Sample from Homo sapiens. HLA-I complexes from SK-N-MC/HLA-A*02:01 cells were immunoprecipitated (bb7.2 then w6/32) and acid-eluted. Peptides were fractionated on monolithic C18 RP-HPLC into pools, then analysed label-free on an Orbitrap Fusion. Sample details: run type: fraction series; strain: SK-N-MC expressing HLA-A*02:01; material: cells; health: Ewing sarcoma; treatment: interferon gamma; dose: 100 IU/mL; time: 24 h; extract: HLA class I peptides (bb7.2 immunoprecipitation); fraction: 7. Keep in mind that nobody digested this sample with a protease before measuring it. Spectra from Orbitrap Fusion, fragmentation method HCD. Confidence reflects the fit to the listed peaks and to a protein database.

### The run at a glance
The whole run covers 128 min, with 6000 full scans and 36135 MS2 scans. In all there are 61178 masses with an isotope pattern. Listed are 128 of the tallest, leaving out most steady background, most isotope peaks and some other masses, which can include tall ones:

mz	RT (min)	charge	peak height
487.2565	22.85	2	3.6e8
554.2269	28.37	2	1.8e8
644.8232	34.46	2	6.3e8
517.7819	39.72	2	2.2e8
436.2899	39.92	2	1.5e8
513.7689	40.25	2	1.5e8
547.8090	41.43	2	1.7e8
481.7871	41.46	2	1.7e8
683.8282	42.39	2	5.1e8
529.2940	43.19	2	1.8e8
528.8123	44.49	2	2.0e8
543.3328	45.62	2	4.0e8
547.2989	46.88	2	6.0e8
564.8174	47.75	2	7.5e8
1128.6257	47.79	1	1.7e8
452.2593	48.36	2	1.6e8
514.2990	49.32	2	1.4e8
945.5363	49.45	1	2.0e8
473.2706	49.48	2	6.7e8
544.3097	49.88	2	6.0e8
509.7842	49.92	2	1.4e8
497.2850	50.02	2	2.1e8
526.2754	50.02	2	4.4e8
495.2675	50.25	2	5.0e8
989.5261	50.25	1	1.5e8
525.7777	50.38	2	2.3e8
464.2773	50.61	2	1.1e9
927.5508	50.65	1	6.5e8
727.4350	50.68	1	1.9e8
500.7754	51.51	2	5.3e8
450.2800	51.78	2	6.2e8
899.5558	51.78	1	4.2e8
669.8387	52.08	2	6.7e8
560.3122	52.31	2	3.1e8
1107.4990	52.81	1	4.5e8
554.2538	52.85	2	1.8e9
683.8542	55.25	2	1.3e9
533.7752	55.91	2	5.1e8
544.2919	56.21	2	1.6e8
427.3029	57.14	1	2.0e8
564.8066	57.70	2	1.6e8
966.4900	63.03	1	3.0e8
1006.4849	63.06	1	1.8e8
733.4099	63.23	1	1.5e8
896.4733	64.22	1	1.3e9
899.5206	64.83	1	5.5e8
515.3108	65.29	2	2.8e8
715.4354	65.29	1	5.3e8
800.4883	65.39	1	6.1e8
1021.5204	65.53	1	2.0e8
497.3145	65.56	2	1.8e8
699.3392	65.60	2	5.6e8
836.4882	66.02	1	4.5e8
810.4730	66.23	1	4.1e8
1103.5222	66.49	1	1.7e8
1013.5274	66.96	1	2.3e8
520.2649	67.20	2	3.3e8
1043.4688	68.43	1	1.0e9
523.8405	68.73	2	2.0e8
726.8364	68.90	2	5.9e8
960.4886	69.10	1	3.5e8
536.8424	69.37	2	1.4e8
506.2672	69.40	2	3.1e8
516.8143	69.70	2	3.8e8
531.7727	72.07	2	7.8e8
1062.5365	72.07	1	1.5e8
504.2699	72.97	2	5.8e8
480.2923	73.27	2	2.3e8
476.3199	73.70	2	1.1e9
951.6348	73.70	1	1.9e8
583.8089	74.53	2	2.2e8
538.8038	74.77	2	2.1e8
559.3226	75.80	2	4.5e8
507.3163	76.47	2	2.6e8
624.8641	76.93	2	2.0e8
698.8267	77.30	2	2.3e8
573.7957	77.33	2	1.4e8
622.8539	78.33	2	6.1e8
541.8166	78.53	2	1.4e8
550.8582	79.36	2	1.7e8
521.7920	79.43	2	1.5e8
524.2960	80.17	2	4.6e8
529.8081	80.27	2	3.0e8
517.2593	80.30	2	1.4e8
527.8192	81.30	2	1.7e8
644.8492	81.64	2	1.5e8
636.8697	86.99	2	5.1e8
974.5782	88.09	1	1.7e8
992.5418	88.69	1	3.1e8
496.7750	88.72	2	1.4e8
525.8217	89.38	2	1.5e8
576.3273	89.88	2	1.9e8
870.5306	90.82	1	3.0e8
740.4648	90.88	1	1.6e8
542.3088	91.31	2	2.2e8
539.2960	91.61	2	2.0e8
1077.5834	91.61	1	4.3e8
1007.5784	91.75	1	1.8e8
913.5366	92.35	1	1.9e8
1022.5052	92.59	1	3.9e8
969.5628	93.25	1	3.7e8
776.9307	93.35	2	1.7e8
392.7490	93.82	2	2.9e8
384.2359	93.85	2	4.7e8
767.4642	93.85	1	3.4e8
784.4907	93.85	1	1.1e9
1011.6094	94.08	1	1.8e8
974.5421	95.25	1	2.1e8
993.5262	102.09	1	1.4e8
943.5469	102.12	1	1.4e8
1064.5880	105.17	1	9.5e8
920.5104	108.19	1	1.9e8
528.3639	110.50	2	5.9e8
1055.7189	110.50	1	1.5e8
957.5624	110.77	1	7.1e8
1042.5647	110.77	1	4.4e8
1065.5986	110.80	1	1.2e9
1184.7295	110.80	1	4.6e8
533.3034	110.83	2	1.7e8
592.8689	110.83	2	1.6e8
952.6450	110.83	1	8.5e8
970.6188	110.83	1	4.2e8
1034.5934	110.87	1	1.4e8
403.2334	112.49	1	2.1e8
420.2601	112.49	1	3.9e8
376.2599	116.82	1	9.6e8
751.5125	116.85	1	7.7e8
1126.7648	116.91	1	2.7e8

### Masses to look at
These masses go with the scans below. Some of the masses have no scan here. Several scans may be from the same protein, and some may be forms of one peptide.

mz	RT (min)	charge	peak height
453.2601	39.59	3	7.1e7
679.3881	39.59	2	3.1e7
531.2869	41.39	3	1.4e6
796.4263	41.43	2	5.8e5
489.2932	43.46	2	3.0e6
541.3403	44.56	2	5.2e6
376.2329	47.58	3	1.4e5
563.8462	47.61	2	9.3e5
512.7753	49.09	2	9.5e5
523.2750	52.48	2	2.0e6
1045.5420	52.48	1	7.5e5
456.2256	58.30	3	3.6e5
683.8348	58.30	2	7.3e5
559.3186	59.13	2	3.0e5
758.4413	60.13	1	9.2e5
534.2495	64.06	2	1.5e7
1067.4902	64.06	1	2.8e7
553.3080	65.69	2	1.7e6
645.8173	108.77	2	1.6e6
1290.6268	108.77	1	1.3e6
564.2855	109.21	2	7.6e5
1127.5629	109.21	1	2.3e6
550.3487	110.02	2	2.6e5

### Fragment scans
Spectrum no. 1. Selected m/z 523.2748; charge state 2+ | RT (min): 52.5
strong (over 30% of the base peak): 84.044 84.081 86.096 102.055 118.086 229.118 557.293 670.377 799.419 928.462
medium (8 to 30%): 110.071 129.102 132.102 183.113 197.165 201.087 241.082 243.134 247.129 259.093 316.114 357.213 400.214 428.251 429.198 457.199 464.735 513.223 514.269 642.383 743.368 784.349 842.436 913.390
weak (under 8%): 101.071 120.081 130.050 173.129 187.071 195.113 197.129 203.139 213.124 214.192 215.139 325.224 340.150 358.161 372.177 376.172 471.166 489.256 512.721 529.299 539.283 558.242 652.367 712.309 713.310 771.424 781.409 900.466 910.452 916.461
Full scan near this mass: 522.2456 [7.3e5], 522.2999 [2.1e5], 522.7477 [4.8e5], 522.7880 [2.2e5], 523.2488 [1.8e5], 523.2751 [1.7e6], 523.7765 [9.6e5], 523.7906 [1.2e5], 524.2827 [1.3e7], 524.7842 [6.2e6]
What it could be:
- KIDAELEEV | 0.98
Protein: Transcription factor TFIIIB component B'' homolog (BDP1, A6H8Y1)
Fragment assignments: imm E-18 = 84.044 | imm K-17 = 84.081 | imm L/I = 86.096 | imm E = 102.055 | y1 = 118.086 | int. DA = 187.071 | int. AE = 201.087 | a2 = 214.192 | int. EL-28 = 215.139 | y2-18 = 229.118 | int. EE-18 = 241.082 | int. EL = 243.134 | y2 = 247.129 | int. EE = 259.093 | int. DAE = 316.114 | b3 = 357.213 | y3-18 = 358.161 | int. ELE = 372.177 | y3 = 376.172 | b7^2 = 400.214 | b4 = 428.251 | int. IDAE = 429.198 | b8^2 = 464.735 | y4 = 489.256 | precursor-18^2 = 514.269 | a5 = 529.299 | b5-18 = 539.283 | b5 = 557.293 | a6 = 642.383 | b6-18 = 652.367 | b6 = 670.377 | a7 = 771.424 | b7-18 = 781.409 | b7 = 799.419 | a8 = 900.466 | b8-18 = 910.452 | b8 = 928.462

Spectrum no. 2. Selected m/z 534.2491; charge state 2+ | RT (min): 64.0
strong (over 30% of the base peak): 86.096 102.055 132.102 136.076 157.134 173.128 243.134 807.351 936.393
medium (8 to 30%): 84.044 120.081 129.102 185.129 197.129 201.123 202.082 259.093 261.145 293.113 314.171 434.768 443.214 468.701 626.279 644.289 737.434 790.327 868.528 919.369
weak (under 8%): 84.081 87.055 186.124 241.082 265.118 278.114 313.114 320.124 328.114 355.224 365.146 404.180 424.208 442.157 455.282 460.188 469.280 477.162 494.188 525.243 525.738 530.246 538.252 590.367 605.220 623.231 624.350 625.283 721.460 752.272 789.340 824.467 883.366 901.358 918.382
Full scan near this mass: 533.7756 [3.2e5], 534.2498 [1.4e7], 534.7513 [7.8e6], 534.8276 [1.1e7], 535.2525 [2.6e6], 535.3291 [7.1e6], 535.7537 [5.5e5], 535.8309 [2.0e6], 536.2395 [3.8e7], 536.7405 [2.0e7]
What it could be:
- ALEESNYEL | 0.99
Protein: Keratin, type I cytoskeletal 10 (KRT10, P13645) (or a close relative), a common contaminant
Fragment assignments: imm E-18 = 84.044 | imm L/I = 86.096 | imm N = 87.055 | imm E = 102.055 | y1 = 132.102 | imm Y = 136.076 | a2 = 157.134 | b2 = 185.129 | int. SN = 202.082 | int. EE-18 = 241.082 | y2-18 = 243.134 | int. EE = 259.093 | y2 = 261.145 | int. YE-28 = 265.118 | int. NY = 278.114 | int. YE = 293.113 | b3 = 314.171 | int. SNY = 365.146 | y3 = 424.208 | b4 = 443.214 | int. ESNY = 494.188 | precursor-18^2 = 525.243 | precursor-17^2 = 525.738 | b5 = 530.246 | y4 = 538.252 | y5 = 625.283 | b6-18 = 626.279 | b6 = 644.289 | b7-18 = 789.340 | b7-17 = 790.327 | b7 = 807.351 | y7 = 883.366 | b8-18 = 918.382 | b8-17 = 919.369 | b8 = 936.393

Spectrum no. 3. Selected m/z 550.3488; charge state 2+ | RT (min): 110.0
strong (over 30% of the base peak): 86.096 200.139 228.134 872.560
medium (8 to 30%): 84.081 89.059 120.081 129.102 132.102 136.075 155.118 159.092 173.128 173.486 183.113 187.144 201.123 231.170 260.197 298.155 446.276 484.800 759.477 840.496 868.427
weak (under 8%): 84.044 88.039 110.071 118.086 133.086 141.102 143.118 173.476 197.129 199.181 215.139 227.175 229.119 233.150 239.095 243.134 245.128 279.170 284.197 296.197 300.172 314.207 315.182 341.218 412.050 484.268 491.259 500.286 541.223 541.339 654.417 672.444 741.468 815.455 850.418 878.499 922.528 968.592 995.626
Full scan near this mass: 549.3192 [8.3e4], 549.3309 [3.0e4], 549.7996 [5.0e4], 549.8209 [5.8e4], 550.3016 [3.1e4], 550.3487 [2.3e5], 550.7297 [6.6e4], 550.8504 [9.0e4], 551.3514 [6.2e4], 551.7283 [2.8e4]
What it could be:
- NIISLLWKL | 0.99
Protein: Testis-expressed protein 10 (TEX10, Q9NXF1)
Fragment assignments: imm K-17 = 84.081 | imm L/I = 86.096 | y1 = 132.102 | imm W = 159.092 | int. IS-28 = 173.128 | int. IS-18 = 183.113 | int. II-28 = 199.181 | a2 = 200.139 | int. IS = 201.123 | int. II = 227.175 | b2 = 228.134 | y2 = 260.197 | int. IIS-18 = 296.197 | int. LW = 300.172 | int. IIS = 314.207 | int. WK = 315.182 | b3 = 341.218 | y3 = 446.276 | b8^2 = 484.800 | int. SLLW = 500.286 | b5 = 541.339 | b6 = 654.417 | y5 = 672.444 | y6-18 = 741.468 | y6 = 759.477 | b7 = 840.496 | y7 = 872.560 | b8 = 968.592

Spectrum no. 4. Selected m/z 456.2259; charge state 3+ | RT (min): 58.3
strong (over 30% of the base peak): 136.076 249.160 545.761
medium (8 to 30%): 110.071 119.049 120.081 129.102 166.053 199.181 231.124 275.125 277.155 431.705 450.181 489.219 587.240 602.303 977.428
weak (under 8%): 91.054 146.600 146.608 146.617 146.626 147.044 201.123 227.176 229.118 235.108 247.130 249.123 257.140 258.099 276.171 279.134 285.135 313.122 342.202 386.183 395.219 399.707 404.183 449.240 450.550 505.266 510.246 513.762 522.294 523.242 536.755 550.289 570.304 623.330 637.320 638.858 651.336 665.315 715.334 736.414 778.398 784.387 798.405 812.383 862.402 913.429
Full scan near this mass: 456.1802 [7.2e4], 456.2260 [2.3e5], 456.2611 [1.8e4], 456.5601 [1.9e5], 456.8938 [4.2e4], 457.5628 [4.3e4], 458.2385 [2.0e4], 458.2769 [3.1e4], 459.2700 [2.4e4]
What it could be:
- YLIDFKHHFM(ox) | 0.99
Protein: Testis-expressed protein 10 (TEX10, Q9NXF1)
Fragment assignments: imm H = 110.071 | imm F = 120.081 | imm Y = 136.076 | y1 = 166.053 | int. LI-28 = 199.181 | int. ID-28 = 201.123 | int. LI = 227.176 | int. ID = 229.118 | int. HH-28 = 247.130 | y2-64 = 249.123 | a2 = 249.160 | int. HF-28 = 257.140 | int. HH = 275.125 | int. FK = 276.171 | b2 = 277.155 | int. HF = 285.135 | y2 = 313.122 | int. LID = 342.202 | y3-64 = 386.183 | y6-64^2 = 399.707 | y6^2 = 431.705 | y3 = 450.181 | precursor-17^3 = 450.550 | y7^2 = 489.219 | b4 = 505.266 | y8-64^2 = 513.762 | y4-64 = 523.242 | y8-18^2 = 536.755 | y8^2 = 545.761 | int. FKHH = 550.289 | y9-64^2 = 570.304 | y4 = 587.240 | y9^2 = 602.303 | y5-64 = 651.336 | y5 = 715.334 | y6-64 = 798.405 | y6 = 862.402 | y7-64 = 913.429 | y7 = 977.428

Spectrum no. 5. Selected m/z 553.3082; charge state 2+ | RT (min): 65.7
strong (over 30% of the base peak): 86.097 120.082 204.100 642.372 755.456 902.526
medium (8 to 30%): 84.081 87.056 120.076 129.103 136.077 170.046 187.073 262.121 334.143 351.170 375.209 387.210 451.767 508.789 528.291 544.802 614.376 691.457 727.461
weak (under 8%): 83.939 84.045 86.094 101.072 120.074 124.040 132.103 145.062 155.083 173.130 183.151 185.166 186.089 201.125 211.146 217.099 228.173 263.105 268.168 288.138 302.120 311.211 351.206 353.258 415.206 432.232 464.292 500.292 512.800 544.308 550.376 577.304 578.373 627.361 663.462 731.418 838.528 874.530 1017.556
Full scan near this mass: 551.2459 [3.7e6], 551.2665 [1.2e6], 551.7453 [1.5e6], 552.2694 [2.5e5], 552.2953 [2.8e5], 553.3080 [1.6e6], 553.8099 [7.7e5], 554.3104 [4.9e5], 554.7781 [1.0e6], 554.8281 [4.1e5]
What it could be:
- KVM(ox)GPLIFNA | 0.99
Protein: AF4/FMR2 family member 4 (AFF4, Q9UHB7)
Fragment assignments: imm K-17 = 84.081 | imm L/I = 86.097 | imm N = 87.056 | imm F = 120.082 | int. GP = 155.083 | y2-18 = 186.089 | y2-17 = 187.073 | y2 = 204.100 | b2-17 = 211.146 | b2 = 228.173 | int. FN = 262.121 | int. GPL = 268.168 | int. M(ox)GP = 302.120 | b3-64 = 311.211 | y3-17 = 334.143 | y3 = 351.170 | b3 = 375.209 | b4-17 = 415.206 | b4 = 432.232 | b8^2 = 451.767 | b9^2 = 508.789 | precursor-18^2 = 544.308 | precursor-17^2 = 544.802 | b6-64 = 578.373 | a6 = 614.376 | b6 = 642.372 | b7-64 = 691.457 | a7 = 727.461 | y7 = 731.418 | b7 = 755.456 | b8-64 = 838.528 | a8 = 874.530 | b8 = 902.526

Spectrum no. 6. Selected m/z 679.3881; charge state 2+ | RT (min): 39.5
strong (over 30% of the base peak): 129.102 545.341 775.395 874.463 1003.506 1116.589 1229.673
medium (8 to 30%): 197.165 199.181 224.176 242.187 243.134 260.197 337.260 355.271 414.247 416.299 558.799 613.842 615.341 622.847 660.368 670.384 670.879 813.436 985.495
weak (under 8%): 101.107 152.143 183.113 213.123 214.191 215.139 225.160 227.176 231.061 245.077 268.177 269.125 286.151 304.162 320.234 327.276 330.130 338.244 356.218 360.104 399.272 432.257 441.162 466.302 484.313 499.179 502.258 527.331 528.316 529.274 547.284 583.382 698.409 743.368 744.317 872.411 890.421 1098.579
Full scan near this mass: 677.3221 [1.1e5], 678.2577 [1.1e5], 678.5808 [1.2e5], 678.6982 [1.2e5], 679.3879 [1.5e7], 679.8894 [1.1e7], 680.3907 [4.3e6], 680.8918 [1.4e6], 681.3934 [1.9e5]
What it could be:
- KLIEVDDERKL | 0.99
Protein: Small ribosomal subunit protein eS6 (RPS6, P62753)
Fragment assignments: a1 = 101.107 | int. LI-28 = 199.181 | a2 = 214.191 | int. IE-28 = 215.139 | b2-18 = 224.176 | b2-17 = 225.160 | int. LI = 227.176 | int. DD = 231.061 | b2 = 242.187 | int. IE = 243.134 | int. DE = 245.077 | y2 = 260.197 | int. ER = 286.151 | a3 = 327.276 | int. VDD = 330.130 | b3-18 = 337.260 | b3-17 = 338.244 | b3 = 355.271 | int. LIE = 356.218 | int. DDE = 360.104 | y3-17 = 399.272 | int. ERK = 414.247 | y3 = 416.299 | b4-18 = 466.302 | b4 = 484.313 | y8^2 = 502.258 | y4-18 = 527.331 | y4-17 = 528.316 | int. DERK = 529.274 | y4 = 545.341 | y9^2 = 558.799 | b5 = 583.382 | b10^2 = 613.842 | y10^2 = 615.341 | y5 = 660.368 | precursor-18^2 = 670.384 | precursor-17^2 = 670.879 | b6 = 698.409 | y6 = 775.395 | b7 = 813.436 | y7 = 874.463 | y8-18 = 985.495 | y8 = 1003.506 | b9 = 1098.579 | y9 = 1116.589 | y10 = 1229.673

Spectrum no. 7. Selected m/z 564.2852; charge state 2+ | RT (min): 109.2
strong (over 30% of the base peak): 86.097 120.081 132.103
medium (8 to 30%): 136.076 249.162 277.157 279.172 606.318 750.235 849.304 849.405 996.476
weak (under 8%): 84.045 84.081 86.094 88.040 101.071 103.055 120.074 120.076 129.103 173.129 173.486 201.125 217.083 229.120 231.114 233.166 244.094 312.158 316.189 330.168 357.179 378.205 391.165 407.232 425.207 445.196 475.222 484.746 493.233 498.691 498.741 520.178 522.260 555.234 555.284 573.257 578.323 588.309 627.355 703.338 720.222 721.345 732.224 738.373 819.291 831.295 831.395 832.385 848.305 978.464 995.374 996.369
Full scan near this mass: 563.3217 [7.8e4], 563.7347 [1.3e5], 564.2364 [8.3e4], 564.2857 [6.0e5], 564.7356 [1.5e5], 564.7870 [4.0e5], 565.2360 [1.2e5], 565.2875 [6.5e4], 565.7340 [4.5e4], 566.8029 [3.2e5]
What it could be:
- YLTDLDQFL | 0.99
Protein: Testis-expressed protein 10 (TEX10, Q9NXF1)
Fragment assignments: imm Q-17 = 84.045 | imm L/I = 86.097 | imm D = 88.040 | imm Q = 101.071 | imm F = 120.081 | y1 = 132.103 | imm Y = 136.076 | int. DL-28 = 201.125 | int. TD = 217.083 | int. DL = 229.120 | int. DQ = 244.094 | a2 = 249.162 | b2 = 277.157 | y2 = 279.172 | int. LTD-18 = 312.158 | int. LTD = 330.168 | int. LDQ = 357.179 | b3 = 378.205 | int. DQF = 391.165 | y3 = 407.232 | int. TDLD = 445.196 | b4-18 = 475.222 | b4 = 493.233 | y4 = 522.260 | precursor-18^2 = 555.284 | a5 = 578.323 | b5-18 = 588.309 | b5 = 606.318 | b6-18 = 703.338 | b6 = 721.345 | b7-18 = 831.395 | b7-17 = 832.385 | b7 = 849.405 | b8-18 = 978.464 | b8 = 996.476

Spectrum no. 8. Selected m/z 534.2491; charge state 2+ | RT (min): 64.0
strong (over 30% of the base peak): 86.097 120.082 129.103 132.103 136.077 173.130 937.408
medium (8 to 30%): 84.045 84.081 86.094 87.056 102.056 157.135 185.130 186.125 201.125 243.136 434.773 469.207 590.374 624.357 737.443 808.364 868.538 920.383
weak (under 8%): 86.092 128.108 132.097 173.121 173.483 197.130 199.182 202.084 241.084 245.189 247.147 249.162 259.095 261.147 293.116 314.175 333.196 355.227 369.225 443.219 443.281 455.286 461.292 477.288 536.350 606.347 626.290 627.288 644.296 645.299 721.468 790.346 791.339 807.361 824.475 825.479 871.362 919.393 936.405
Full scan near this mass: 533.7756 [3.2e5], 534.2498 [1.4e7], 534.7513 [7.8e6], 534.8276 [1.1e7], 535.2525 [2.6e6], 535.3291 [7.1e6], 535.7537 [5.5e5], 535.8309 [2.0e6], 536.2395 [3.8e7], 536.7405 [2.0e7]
The same precursor as scan 2 and at about the same time. The peaks in common include that scan's b2, b3, b4, b6, b7, b8, y1 and y2.
What it could be:
- ALEESNYEL | 0.99
Protein: Keratin, type I cytoskeletal 10 (KRT10, P13645) (or a close relative), a common contaminant
Fragment assignments: imm E-18 = 84.045 | imm L/I = 86.097 | imm N = 87.056 | imm E = 102.056 | y1 = 132.103 | imm Y = 136.077 | a2 = 157.135 | b2 = 185.130 | y2-18 = 243.136 | y2 = 261.147 | b3 = 314.175 | b4 = 443.219 | b6-18 = 626.290 | b6 = 644.296 | b7 = 807.361 | b8 = 936.405

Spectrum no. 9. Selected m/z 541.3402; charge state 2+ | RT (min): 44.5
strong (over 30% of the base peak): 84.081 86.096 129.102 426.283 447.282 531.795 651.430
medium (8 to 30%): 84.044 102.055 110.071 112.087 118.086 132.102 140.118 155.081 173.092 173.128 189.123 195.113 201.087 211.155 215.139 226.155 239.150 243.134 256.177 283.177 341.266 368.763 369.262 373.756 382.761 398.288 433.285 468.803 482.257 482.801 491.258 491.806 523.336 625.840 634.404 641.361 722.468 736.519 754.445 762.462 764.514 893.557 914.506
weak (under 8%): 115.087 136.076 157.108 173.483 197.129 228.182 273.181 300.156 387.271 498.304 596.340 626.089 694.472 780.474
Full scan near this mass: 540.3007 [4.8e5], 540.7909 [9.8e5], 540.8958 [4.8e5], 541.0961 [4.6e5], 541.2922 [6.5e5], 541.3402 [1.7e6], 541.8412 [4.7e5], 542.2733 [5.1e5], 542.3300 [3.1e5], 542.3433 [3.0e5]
What it could be:
- RVLGPKIEAV | 0.99
Protein: Hepatoma-derived growth factor-related protein 2 (HDGFL2, Q7Z4V5)
Fragment assignments: imm E-18 = 84.044 | imm K-17 = 84.081 | imm L/I = 86.096 | imm E = 102.055 | imm R-17 = 112.087 | y1 = 118.086 | int. GP = 155.081 | int. EA-28 = 173.092 | y2 = 189.123 | int. EA = 201.087 | int. IE-28 = 215.139 | int. PK = 226.155 | a2 = 228.182 | b2-17 = 239.150 | int. IE = 243.134 | b2 = 256.177 | int. GPK = 283.177 | y3-18 = 300.156 | a3 = 341.266 | b3 = 369.262 | b7-18^2 = 373.756 | b7^2 = 382.761 | a4 = 398.288 | b4 = 426.283 | b8^2 = 447.282 | b9^2 = 482.801 | b5 = 523.336 | b6-17 = 634.404 | b6 = 651.430 | a7 = 736.519 | b7 = 764.514 | b8 = 893.557

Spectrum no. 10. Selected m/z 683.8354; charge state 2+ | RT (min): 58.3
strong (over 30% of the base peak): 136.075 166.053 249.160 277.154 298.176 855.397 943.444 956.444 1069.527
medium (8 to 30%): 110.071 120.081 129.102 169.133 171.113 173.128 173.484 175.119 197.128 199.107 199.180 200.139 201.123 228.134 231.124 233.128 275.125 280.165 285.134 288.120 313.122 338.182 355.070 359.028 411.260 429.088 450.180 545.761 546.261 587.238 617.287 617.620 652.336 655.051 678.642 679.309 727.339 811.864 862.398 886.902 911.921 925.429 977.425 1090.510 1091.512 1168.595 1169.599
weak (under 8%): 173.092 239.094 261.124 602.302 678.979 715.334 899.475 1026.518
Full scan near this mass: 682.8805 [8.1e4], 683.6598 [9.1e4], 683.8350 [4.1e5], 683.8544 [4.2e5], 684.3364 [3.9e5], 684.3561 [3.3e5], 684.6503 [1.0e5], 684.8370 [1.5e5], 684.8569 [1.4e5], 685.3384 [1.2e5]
The same neutral mass as scan 4, in a different charge state and at about the same time. The peaks in common include scan 4's y2, y3, y4, y5, y6, y7, y8^2 and y9^2.
What it could be:
- YLIDFKHHFM(ox) | 0.99
Protein: Testis-expressed protein 10 (TEX10, Q9NXF1)
Fragment assignments: imm H = 110.071 | imm F = 120.081 | imm Y = 136.075 | y1 = 166.053 | a2 = 249.160 | b2 = 277.154 | y2 = 313.122 | y3 = 450.180 | y8^2 = 545.761 | y4 = 587.238 | y9^2 = 602.302 | b5 = 652.336 | y5 = 715.334 | y6 = 862.398 | b7-18 = 899.475 | y7 = 977.425 | y8-64 = 1026.518 | y8 = 1090.510 | y8 13C = 1091.512

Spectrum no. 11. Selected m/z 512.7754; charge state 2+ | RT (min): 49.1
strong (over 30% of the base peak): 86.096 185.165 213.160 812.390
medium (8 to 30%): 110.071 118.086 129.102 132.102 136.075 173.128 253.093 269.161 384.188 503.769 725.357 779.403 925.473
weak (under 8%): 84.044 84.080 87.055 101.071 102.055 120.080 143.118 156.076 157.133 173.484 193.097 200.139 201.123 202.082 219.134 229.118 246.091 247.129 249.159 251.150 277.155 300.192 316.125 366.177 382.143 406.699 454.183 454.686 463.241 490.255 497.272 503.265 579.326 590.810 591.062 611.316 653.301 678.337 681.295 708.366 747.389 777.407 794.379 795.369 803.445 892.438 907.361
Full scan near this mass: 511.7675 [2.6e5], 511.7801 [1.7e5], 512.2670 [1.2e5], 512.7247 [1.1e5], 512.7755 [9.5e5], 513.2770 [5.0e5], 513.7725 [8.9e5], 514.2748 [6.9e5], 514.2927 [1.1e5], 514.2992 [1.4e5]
What it could be:
- VLSNNIDHL | 0.99
Protein: Testis-expressed protein 10 (TEX10, Q9NXF1)
Fragment assignments: imm L/I = 86.096 | imm N = 87.055 | imm H = 110.071 | y1 = 132.102 | int. LS-28 = 173.128 | a2 = 185.165 | int. LS = 201.123 | int. SN = 202.082 | b2 = 213.160 | int. ID = 229.118 | y2-18 = 251.150 | int. DH = 253.093 | y2 = 269.161 | b3 = 300.192 | int. SNN = 316.125 | y3-18 = 366.177 | y3 = 384.188 | y7^2 = 406.699 | y8^2 = 463.241 | y4 = 497.272 | precursor-18^2 = 503.769 | y5 = 611.316 | y6 = 725.357 | y7-18 = 794.379 | y7-17 = 795.369 | y7 = 812.390 | y8 = 925.473

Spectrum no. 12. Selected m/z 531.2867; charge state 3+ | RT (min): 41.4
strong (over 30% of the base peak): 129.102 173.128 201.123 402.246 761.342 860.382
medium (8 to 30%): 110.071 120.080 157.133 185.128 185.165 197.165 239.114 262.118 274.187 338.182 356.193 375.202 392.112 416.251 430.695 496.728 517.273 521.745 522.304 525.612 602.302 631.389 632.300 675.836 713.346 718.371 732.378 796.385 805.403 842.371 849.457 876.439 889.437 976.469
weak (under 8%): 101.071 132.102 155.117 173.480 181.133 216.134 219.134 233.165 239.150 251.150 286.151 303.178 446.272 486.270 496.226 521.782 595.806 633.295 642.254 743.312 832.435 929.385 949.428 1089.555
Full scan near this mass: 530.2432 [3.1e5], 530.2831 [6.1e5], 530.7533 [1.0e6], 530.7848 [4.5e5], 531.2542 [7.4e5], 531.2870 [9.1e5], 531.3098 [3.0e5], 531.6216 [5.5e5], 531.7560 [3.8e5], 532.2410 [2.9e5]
What it could be:
- KLFNLSKEDDVRQ | 0.99
Protein: Small ribosomal subunit protein eS6 (RPS6, P62753)
Fragment assignments: imm Q = 101.071 | imm F = 120.080 | y2-17 = 286.151 | y2 = 303.178 | int. LFN = 375.202 | y3 = 402.246 | b4-17 = 486.270 | y4 = 517.273 | precursor-17^3 = 525.612 | b10^2 = 595.806 | y10^2 = 602.302 | y5 = 632.300 | y11^2 = 675.836 | y12^2 = 732.378 | y6 = 761.342 | y7 = 889.437 | y8 = 976.469 | y9 = 1089.555
Likely co-fragmented peptide: TVM(ox)DEIHTV (2+, m/z 530.75): b2 = 201.123 | y2 = 219.134 | y3 = 356.193 | y6 = 713.346 | b7 = 842.371 | y7 = 860.382

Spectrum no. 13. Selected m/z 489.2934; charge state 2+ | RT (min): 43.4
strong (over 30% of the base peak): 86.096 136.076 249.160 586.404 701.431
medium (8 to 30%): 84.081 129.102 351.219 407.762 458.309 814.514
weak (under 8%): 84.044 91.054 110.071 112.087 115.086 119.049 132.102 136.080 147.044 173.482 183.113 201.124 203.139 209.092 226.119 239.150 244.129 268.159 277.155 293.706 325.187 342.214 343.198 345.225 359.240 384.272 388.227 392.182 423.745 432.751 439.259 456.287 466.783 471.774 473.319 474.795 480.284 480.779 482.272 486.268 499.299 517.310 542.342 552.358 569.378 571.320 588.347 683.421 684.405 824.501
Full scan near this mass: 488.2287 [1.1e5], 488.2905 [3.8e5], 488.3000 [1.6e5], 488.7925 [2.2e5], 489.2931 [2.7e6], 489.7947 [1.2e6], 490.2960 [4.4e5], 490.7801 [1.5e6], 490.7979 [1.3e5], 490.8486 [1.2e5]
What it could be:
- YLDKVRAL | 0.99
Protein: Keratin, type I cytoskeletal 10 (KRT10, P13645) (or a close relative), a common contaminant
Fragment assignments: imm K-17 = 84.081 | imm L/I = 86.096 | imm R-17 = 112.087 | y1 = 132.102 | imm Y = 136.076 | y2 = 203.139 | int. DK = 244.129 | a2 = 249.160 | b2 = 277.155 | y5^2 = 293.706 | y3-17 = 342.214 | int. DKV = 343.198 | y6^2 = 351.219 | y3 = 359.240 | int. KVR = 384.272 | b6^2 = 388.227 | b3 = 392.182 | y7^2 = 407.762 | b7^2 = 423.745 | y4 = 458.309 | precursor-18^2 = 480.284 | precursor-17^2 = 480.779 | int. DKVR = 499.299 | y5-17 = 569.378 | y5 = 586.404 | y6-18 = 683.421 | y6-17 = 684.405 | y6 = 701.431 | y7 = 814.514

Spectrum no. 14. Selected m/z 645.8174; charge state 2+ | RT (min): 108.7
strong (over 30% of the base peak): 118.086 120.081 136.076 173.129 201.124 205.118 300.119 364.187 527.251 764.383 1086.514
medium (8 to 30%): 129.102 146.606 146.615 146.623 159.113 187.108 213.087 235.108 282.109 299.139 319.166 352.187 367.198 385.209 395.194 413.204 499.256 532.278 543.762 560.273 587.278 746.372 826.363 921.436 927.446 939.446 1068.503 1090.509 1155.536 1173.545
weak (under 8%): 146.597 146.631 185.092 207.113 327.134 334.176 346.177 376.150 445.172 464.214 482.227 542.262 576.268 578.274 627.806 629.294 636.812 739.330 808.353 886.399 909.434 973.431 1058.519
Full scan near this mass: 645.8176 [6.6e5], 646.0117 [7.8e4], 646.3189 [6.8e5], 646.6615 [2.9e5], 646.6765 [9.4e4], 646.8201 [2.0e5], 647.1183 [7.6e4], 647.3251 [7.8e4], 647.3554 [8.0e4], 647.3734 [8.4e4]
What it could be:
- SLYYPDSLFSV | 0.99
Protein: CREB3 regulatory factor (CREBRF, Q8IUR6)
Fragment assignments: y1 = 118.086 | imm F = 120.081 | imm Y = 136.076 | a2 = 173.129 | int. PD-28 = 185.092 | y2-18 = 187.108 | b2 = 201.124 | y2 = 205.118 | int. FS-28 = 207.113 | int. PD = 213.087 | int. FS = 235.108 | int. PDS-18 = 282.109 | int. YY-28 = 299.139 | int. PDS = 300.119 | int. YY = 327.134 | y3-18 = 334.176 | b3-18 = 346.177 | y3 = 352.187 | b3 = 364.187 | int. YPD = 376.150 | int. PDSL = 413.204 | a4 = 499.256 | b4 = 527.251 | int. PDSLF = 560.273 | precursor-18^2 = 636.812 | b6 = 739.330 | y7-18 = 746.372 | y7 = 764.383 | b7-18 = 808.353 | b7 = 826.363 | y8-18 = 909.434 | b8-18 = 921.436 | y8 = 927.446 | b8 = 939.446 | a9 = 1058.519 | b9-18 = 1068.503 | b9 = 1086.514 | y9 = 1090.509 | b10-18 = 1155.536 | b10 = 1173.545

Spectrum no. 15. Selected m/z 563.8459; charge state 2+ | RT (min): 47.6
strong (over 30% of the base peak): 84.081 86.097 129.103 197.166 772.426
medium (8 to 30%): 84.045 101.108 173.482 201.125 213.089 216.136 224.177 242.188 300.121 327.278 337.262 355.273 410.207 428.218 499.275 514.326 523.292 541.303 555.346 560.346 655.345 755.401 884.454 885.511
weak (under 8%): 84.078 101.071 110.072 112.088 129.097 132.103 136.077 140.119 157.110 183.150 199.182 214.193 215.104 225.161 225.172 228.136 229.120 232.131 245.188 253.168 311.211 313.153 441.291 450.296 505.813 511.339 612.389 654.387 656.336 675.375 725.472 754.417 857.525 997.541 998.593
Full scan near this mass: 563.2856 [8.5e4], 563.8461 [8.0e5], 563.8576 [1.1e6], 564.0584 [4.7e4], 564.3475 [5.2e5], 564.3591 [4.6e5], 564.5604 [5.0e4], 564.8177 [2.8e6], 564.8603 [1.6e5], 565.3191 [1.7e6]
What it could be:
- KIIPDSKINV | 0.99
Protein: Centromere/kinetochore protein zw10 homolog (ZW10, O43264)
Fragment assignments: imm K-17 = 84.081 | imm L/I = 86.097 | a1 = 101.108 | a2 = 214.193 | y2-17 = 215.104 | b2-18 = 224.177 | b2-17 = 225.161 | y2 = 232.131 | b2 = 242.188 | int. PDS = 300.121 | a3 = 327.278 | b3-18 = 337.262 | b3 = 355.273 | int. PDSK = 428.218 | int. PDSKI = 541.303 | y5 = 560.346 | b6 = 654.387 | int. PDSKIN = 655.345 | y6 = 675.375 | y7-18 = 754.417 | y7-17 = 755.401 | y7 = 772.426 | y8 = 885.511 | y9 = 998.593
Likely co-fragmented peptide: RILQTIRQV (2+, m/z 563.86): b4 = 511.339 | b5 = 612.389 | b6 = 725.472 | y7 = 857.525

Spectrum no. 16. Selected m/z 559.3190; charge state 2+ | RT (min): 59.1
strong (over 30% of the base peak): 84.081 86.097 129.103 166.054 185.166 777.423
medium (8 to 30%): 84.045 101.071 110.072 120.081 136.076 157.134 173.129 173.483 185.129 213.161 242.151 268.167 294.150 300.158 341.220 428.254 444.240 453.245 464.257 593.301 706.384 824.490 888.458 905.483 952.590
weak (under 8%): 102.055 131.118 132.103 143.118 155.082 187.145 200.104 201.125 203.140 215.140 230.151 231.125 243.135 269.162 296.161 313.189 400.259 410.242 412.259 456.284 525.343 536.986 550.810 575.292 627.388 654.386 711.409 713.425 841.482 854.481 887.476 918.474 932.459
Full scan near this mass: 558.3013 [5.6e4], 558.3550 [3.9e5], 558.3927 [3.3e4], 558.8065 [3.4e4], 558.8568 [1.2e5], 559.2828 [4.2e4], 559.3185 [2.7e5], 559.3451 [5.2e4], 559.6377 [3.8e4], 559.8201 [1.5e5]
What it could be:
- VLQALEGLKM(ox) | 0.99
Protein: Small ribosomal subunit protein eS19 (RPS19, P39019)
Fragment assignments: imm E-18 = 84.045 | imm K-17 = 84.081 | imm L/I = 86.097 | imm Q = 101.071 | imm E = 102.055 | int. AL-28 = 157.134 | y1 = 166.054 | int. AL = 185.129 | a2 = 185.166 | int. QA = 200.104 | b2 = 213.161 | int. LE-28 = 215.140 | y2-64 = 230.151 | int. LQ = 242.151 | int. LE = 243.135 | y2 = 294.150 | int. LEG = 300.158 | int. LQA = 313.189 | b3 = 341.220 | y4-64 = 400.259 | b4 = 412.259 | int. EGLK = 428.254 | y8-18^2 = 444.240 | y8^2 = 453.245 | y4 = 464.257 | b5 = 525.343 | precursor-17^2 = 550.810 | y5-18 = 575.292 | y5 = 593.301 | b6 = 654.386 | y6 = 706.384 | b7 = 711.409 | y7-64 = 713.425 | y7 = 777.423 | b8 = 824.490 | y8-64 = 841.482 | y8-18 = 887.476 | y8-17 = 888.458 | y8 = 905.483 | b9 = 952.590

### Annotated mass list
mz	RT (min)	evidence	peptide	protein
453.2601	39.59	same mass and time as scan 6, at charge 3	KLIEVDDERKL	RPS6
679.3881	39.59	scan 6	KLIEVDDERKL	RPS6
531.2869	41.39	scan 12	KLFNLSKEDDVRQ	RPS6
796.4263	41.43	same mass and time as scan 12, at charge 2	KLFNLSKEDDVRQ	RPS6
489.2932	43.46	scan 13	YLDKVRAL	KRT10 (or a close relative), a contaminant
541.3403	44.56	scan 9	RVLGPKIEAV	HDGFL2
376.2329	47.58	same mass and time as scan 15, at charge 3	KIIPDSKINV	ZW10
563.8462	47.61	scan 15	KIIPDSKINV	ZW10
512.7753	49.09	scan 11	VLSNNIDHL	TEX10
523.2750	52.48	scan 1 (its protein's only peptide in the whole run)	KIDAELEEV	BDP1 (rests on one peptide)
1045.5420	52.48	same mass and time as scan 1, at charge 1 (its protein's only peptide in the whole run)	KIDAELEEV	BDP1 (rests on one peptide)
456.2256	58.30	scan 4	YLIDFKHHFM(ox)	TEX10
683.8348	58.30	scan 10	YLIDFKHHFM(ox)	TEX10
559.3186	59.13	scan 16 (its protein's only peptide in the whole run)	VLQALEGLKM(ox)	RPS19 (rests on one peptide)
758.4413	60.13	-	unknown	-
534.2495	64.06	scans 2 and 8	ALEESNYEL	KRT10 (or a close relative), a contaminant
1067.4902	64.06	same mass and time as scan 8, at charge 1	ALEESNYEL	KRT10 (or a close relative), a contaminant
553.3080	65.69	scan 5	KVM(ox)GPLIFNA	AFF4
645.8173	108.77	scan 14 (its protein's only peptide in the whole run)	SLYYPDSLFSV	CREBRF (rests on one peptide)
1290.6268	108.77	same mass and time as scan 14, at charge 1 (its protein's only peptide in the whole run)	SLYYPDSLFSV	CREBRF (rests on one peptide)
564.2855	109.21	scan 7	YLTDLDQFL	TEX10
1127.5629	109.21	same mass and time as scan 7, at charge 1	YLTDLDQFL	TEX10
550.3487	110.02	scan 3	NIISLLWKL	TEX10

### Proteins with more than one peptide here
- Scans 2, 8 and 13: 2 peptides of Keratin, type I cytoskeletal 10 (KRT10, P13645), a common contaminant. These scans cover residues 160-174 of its 584 residues. 1 of the peptides could also come from a close relative.
- Scans 3, 4, 7, 10 and 11: 4 peptides of Testis-expressed protein 10 (TEX10, Q9NXF1). These scans cover residues 361-369, 387-396, 423-431 and 719-727 of its 929 residues.
- Scans 6 and 12: 2 peptides of Small ribosomal subunit protein eS6 (RPS6, P62753). These scans cover residues 14-24 and 143-155 of its 249 residues.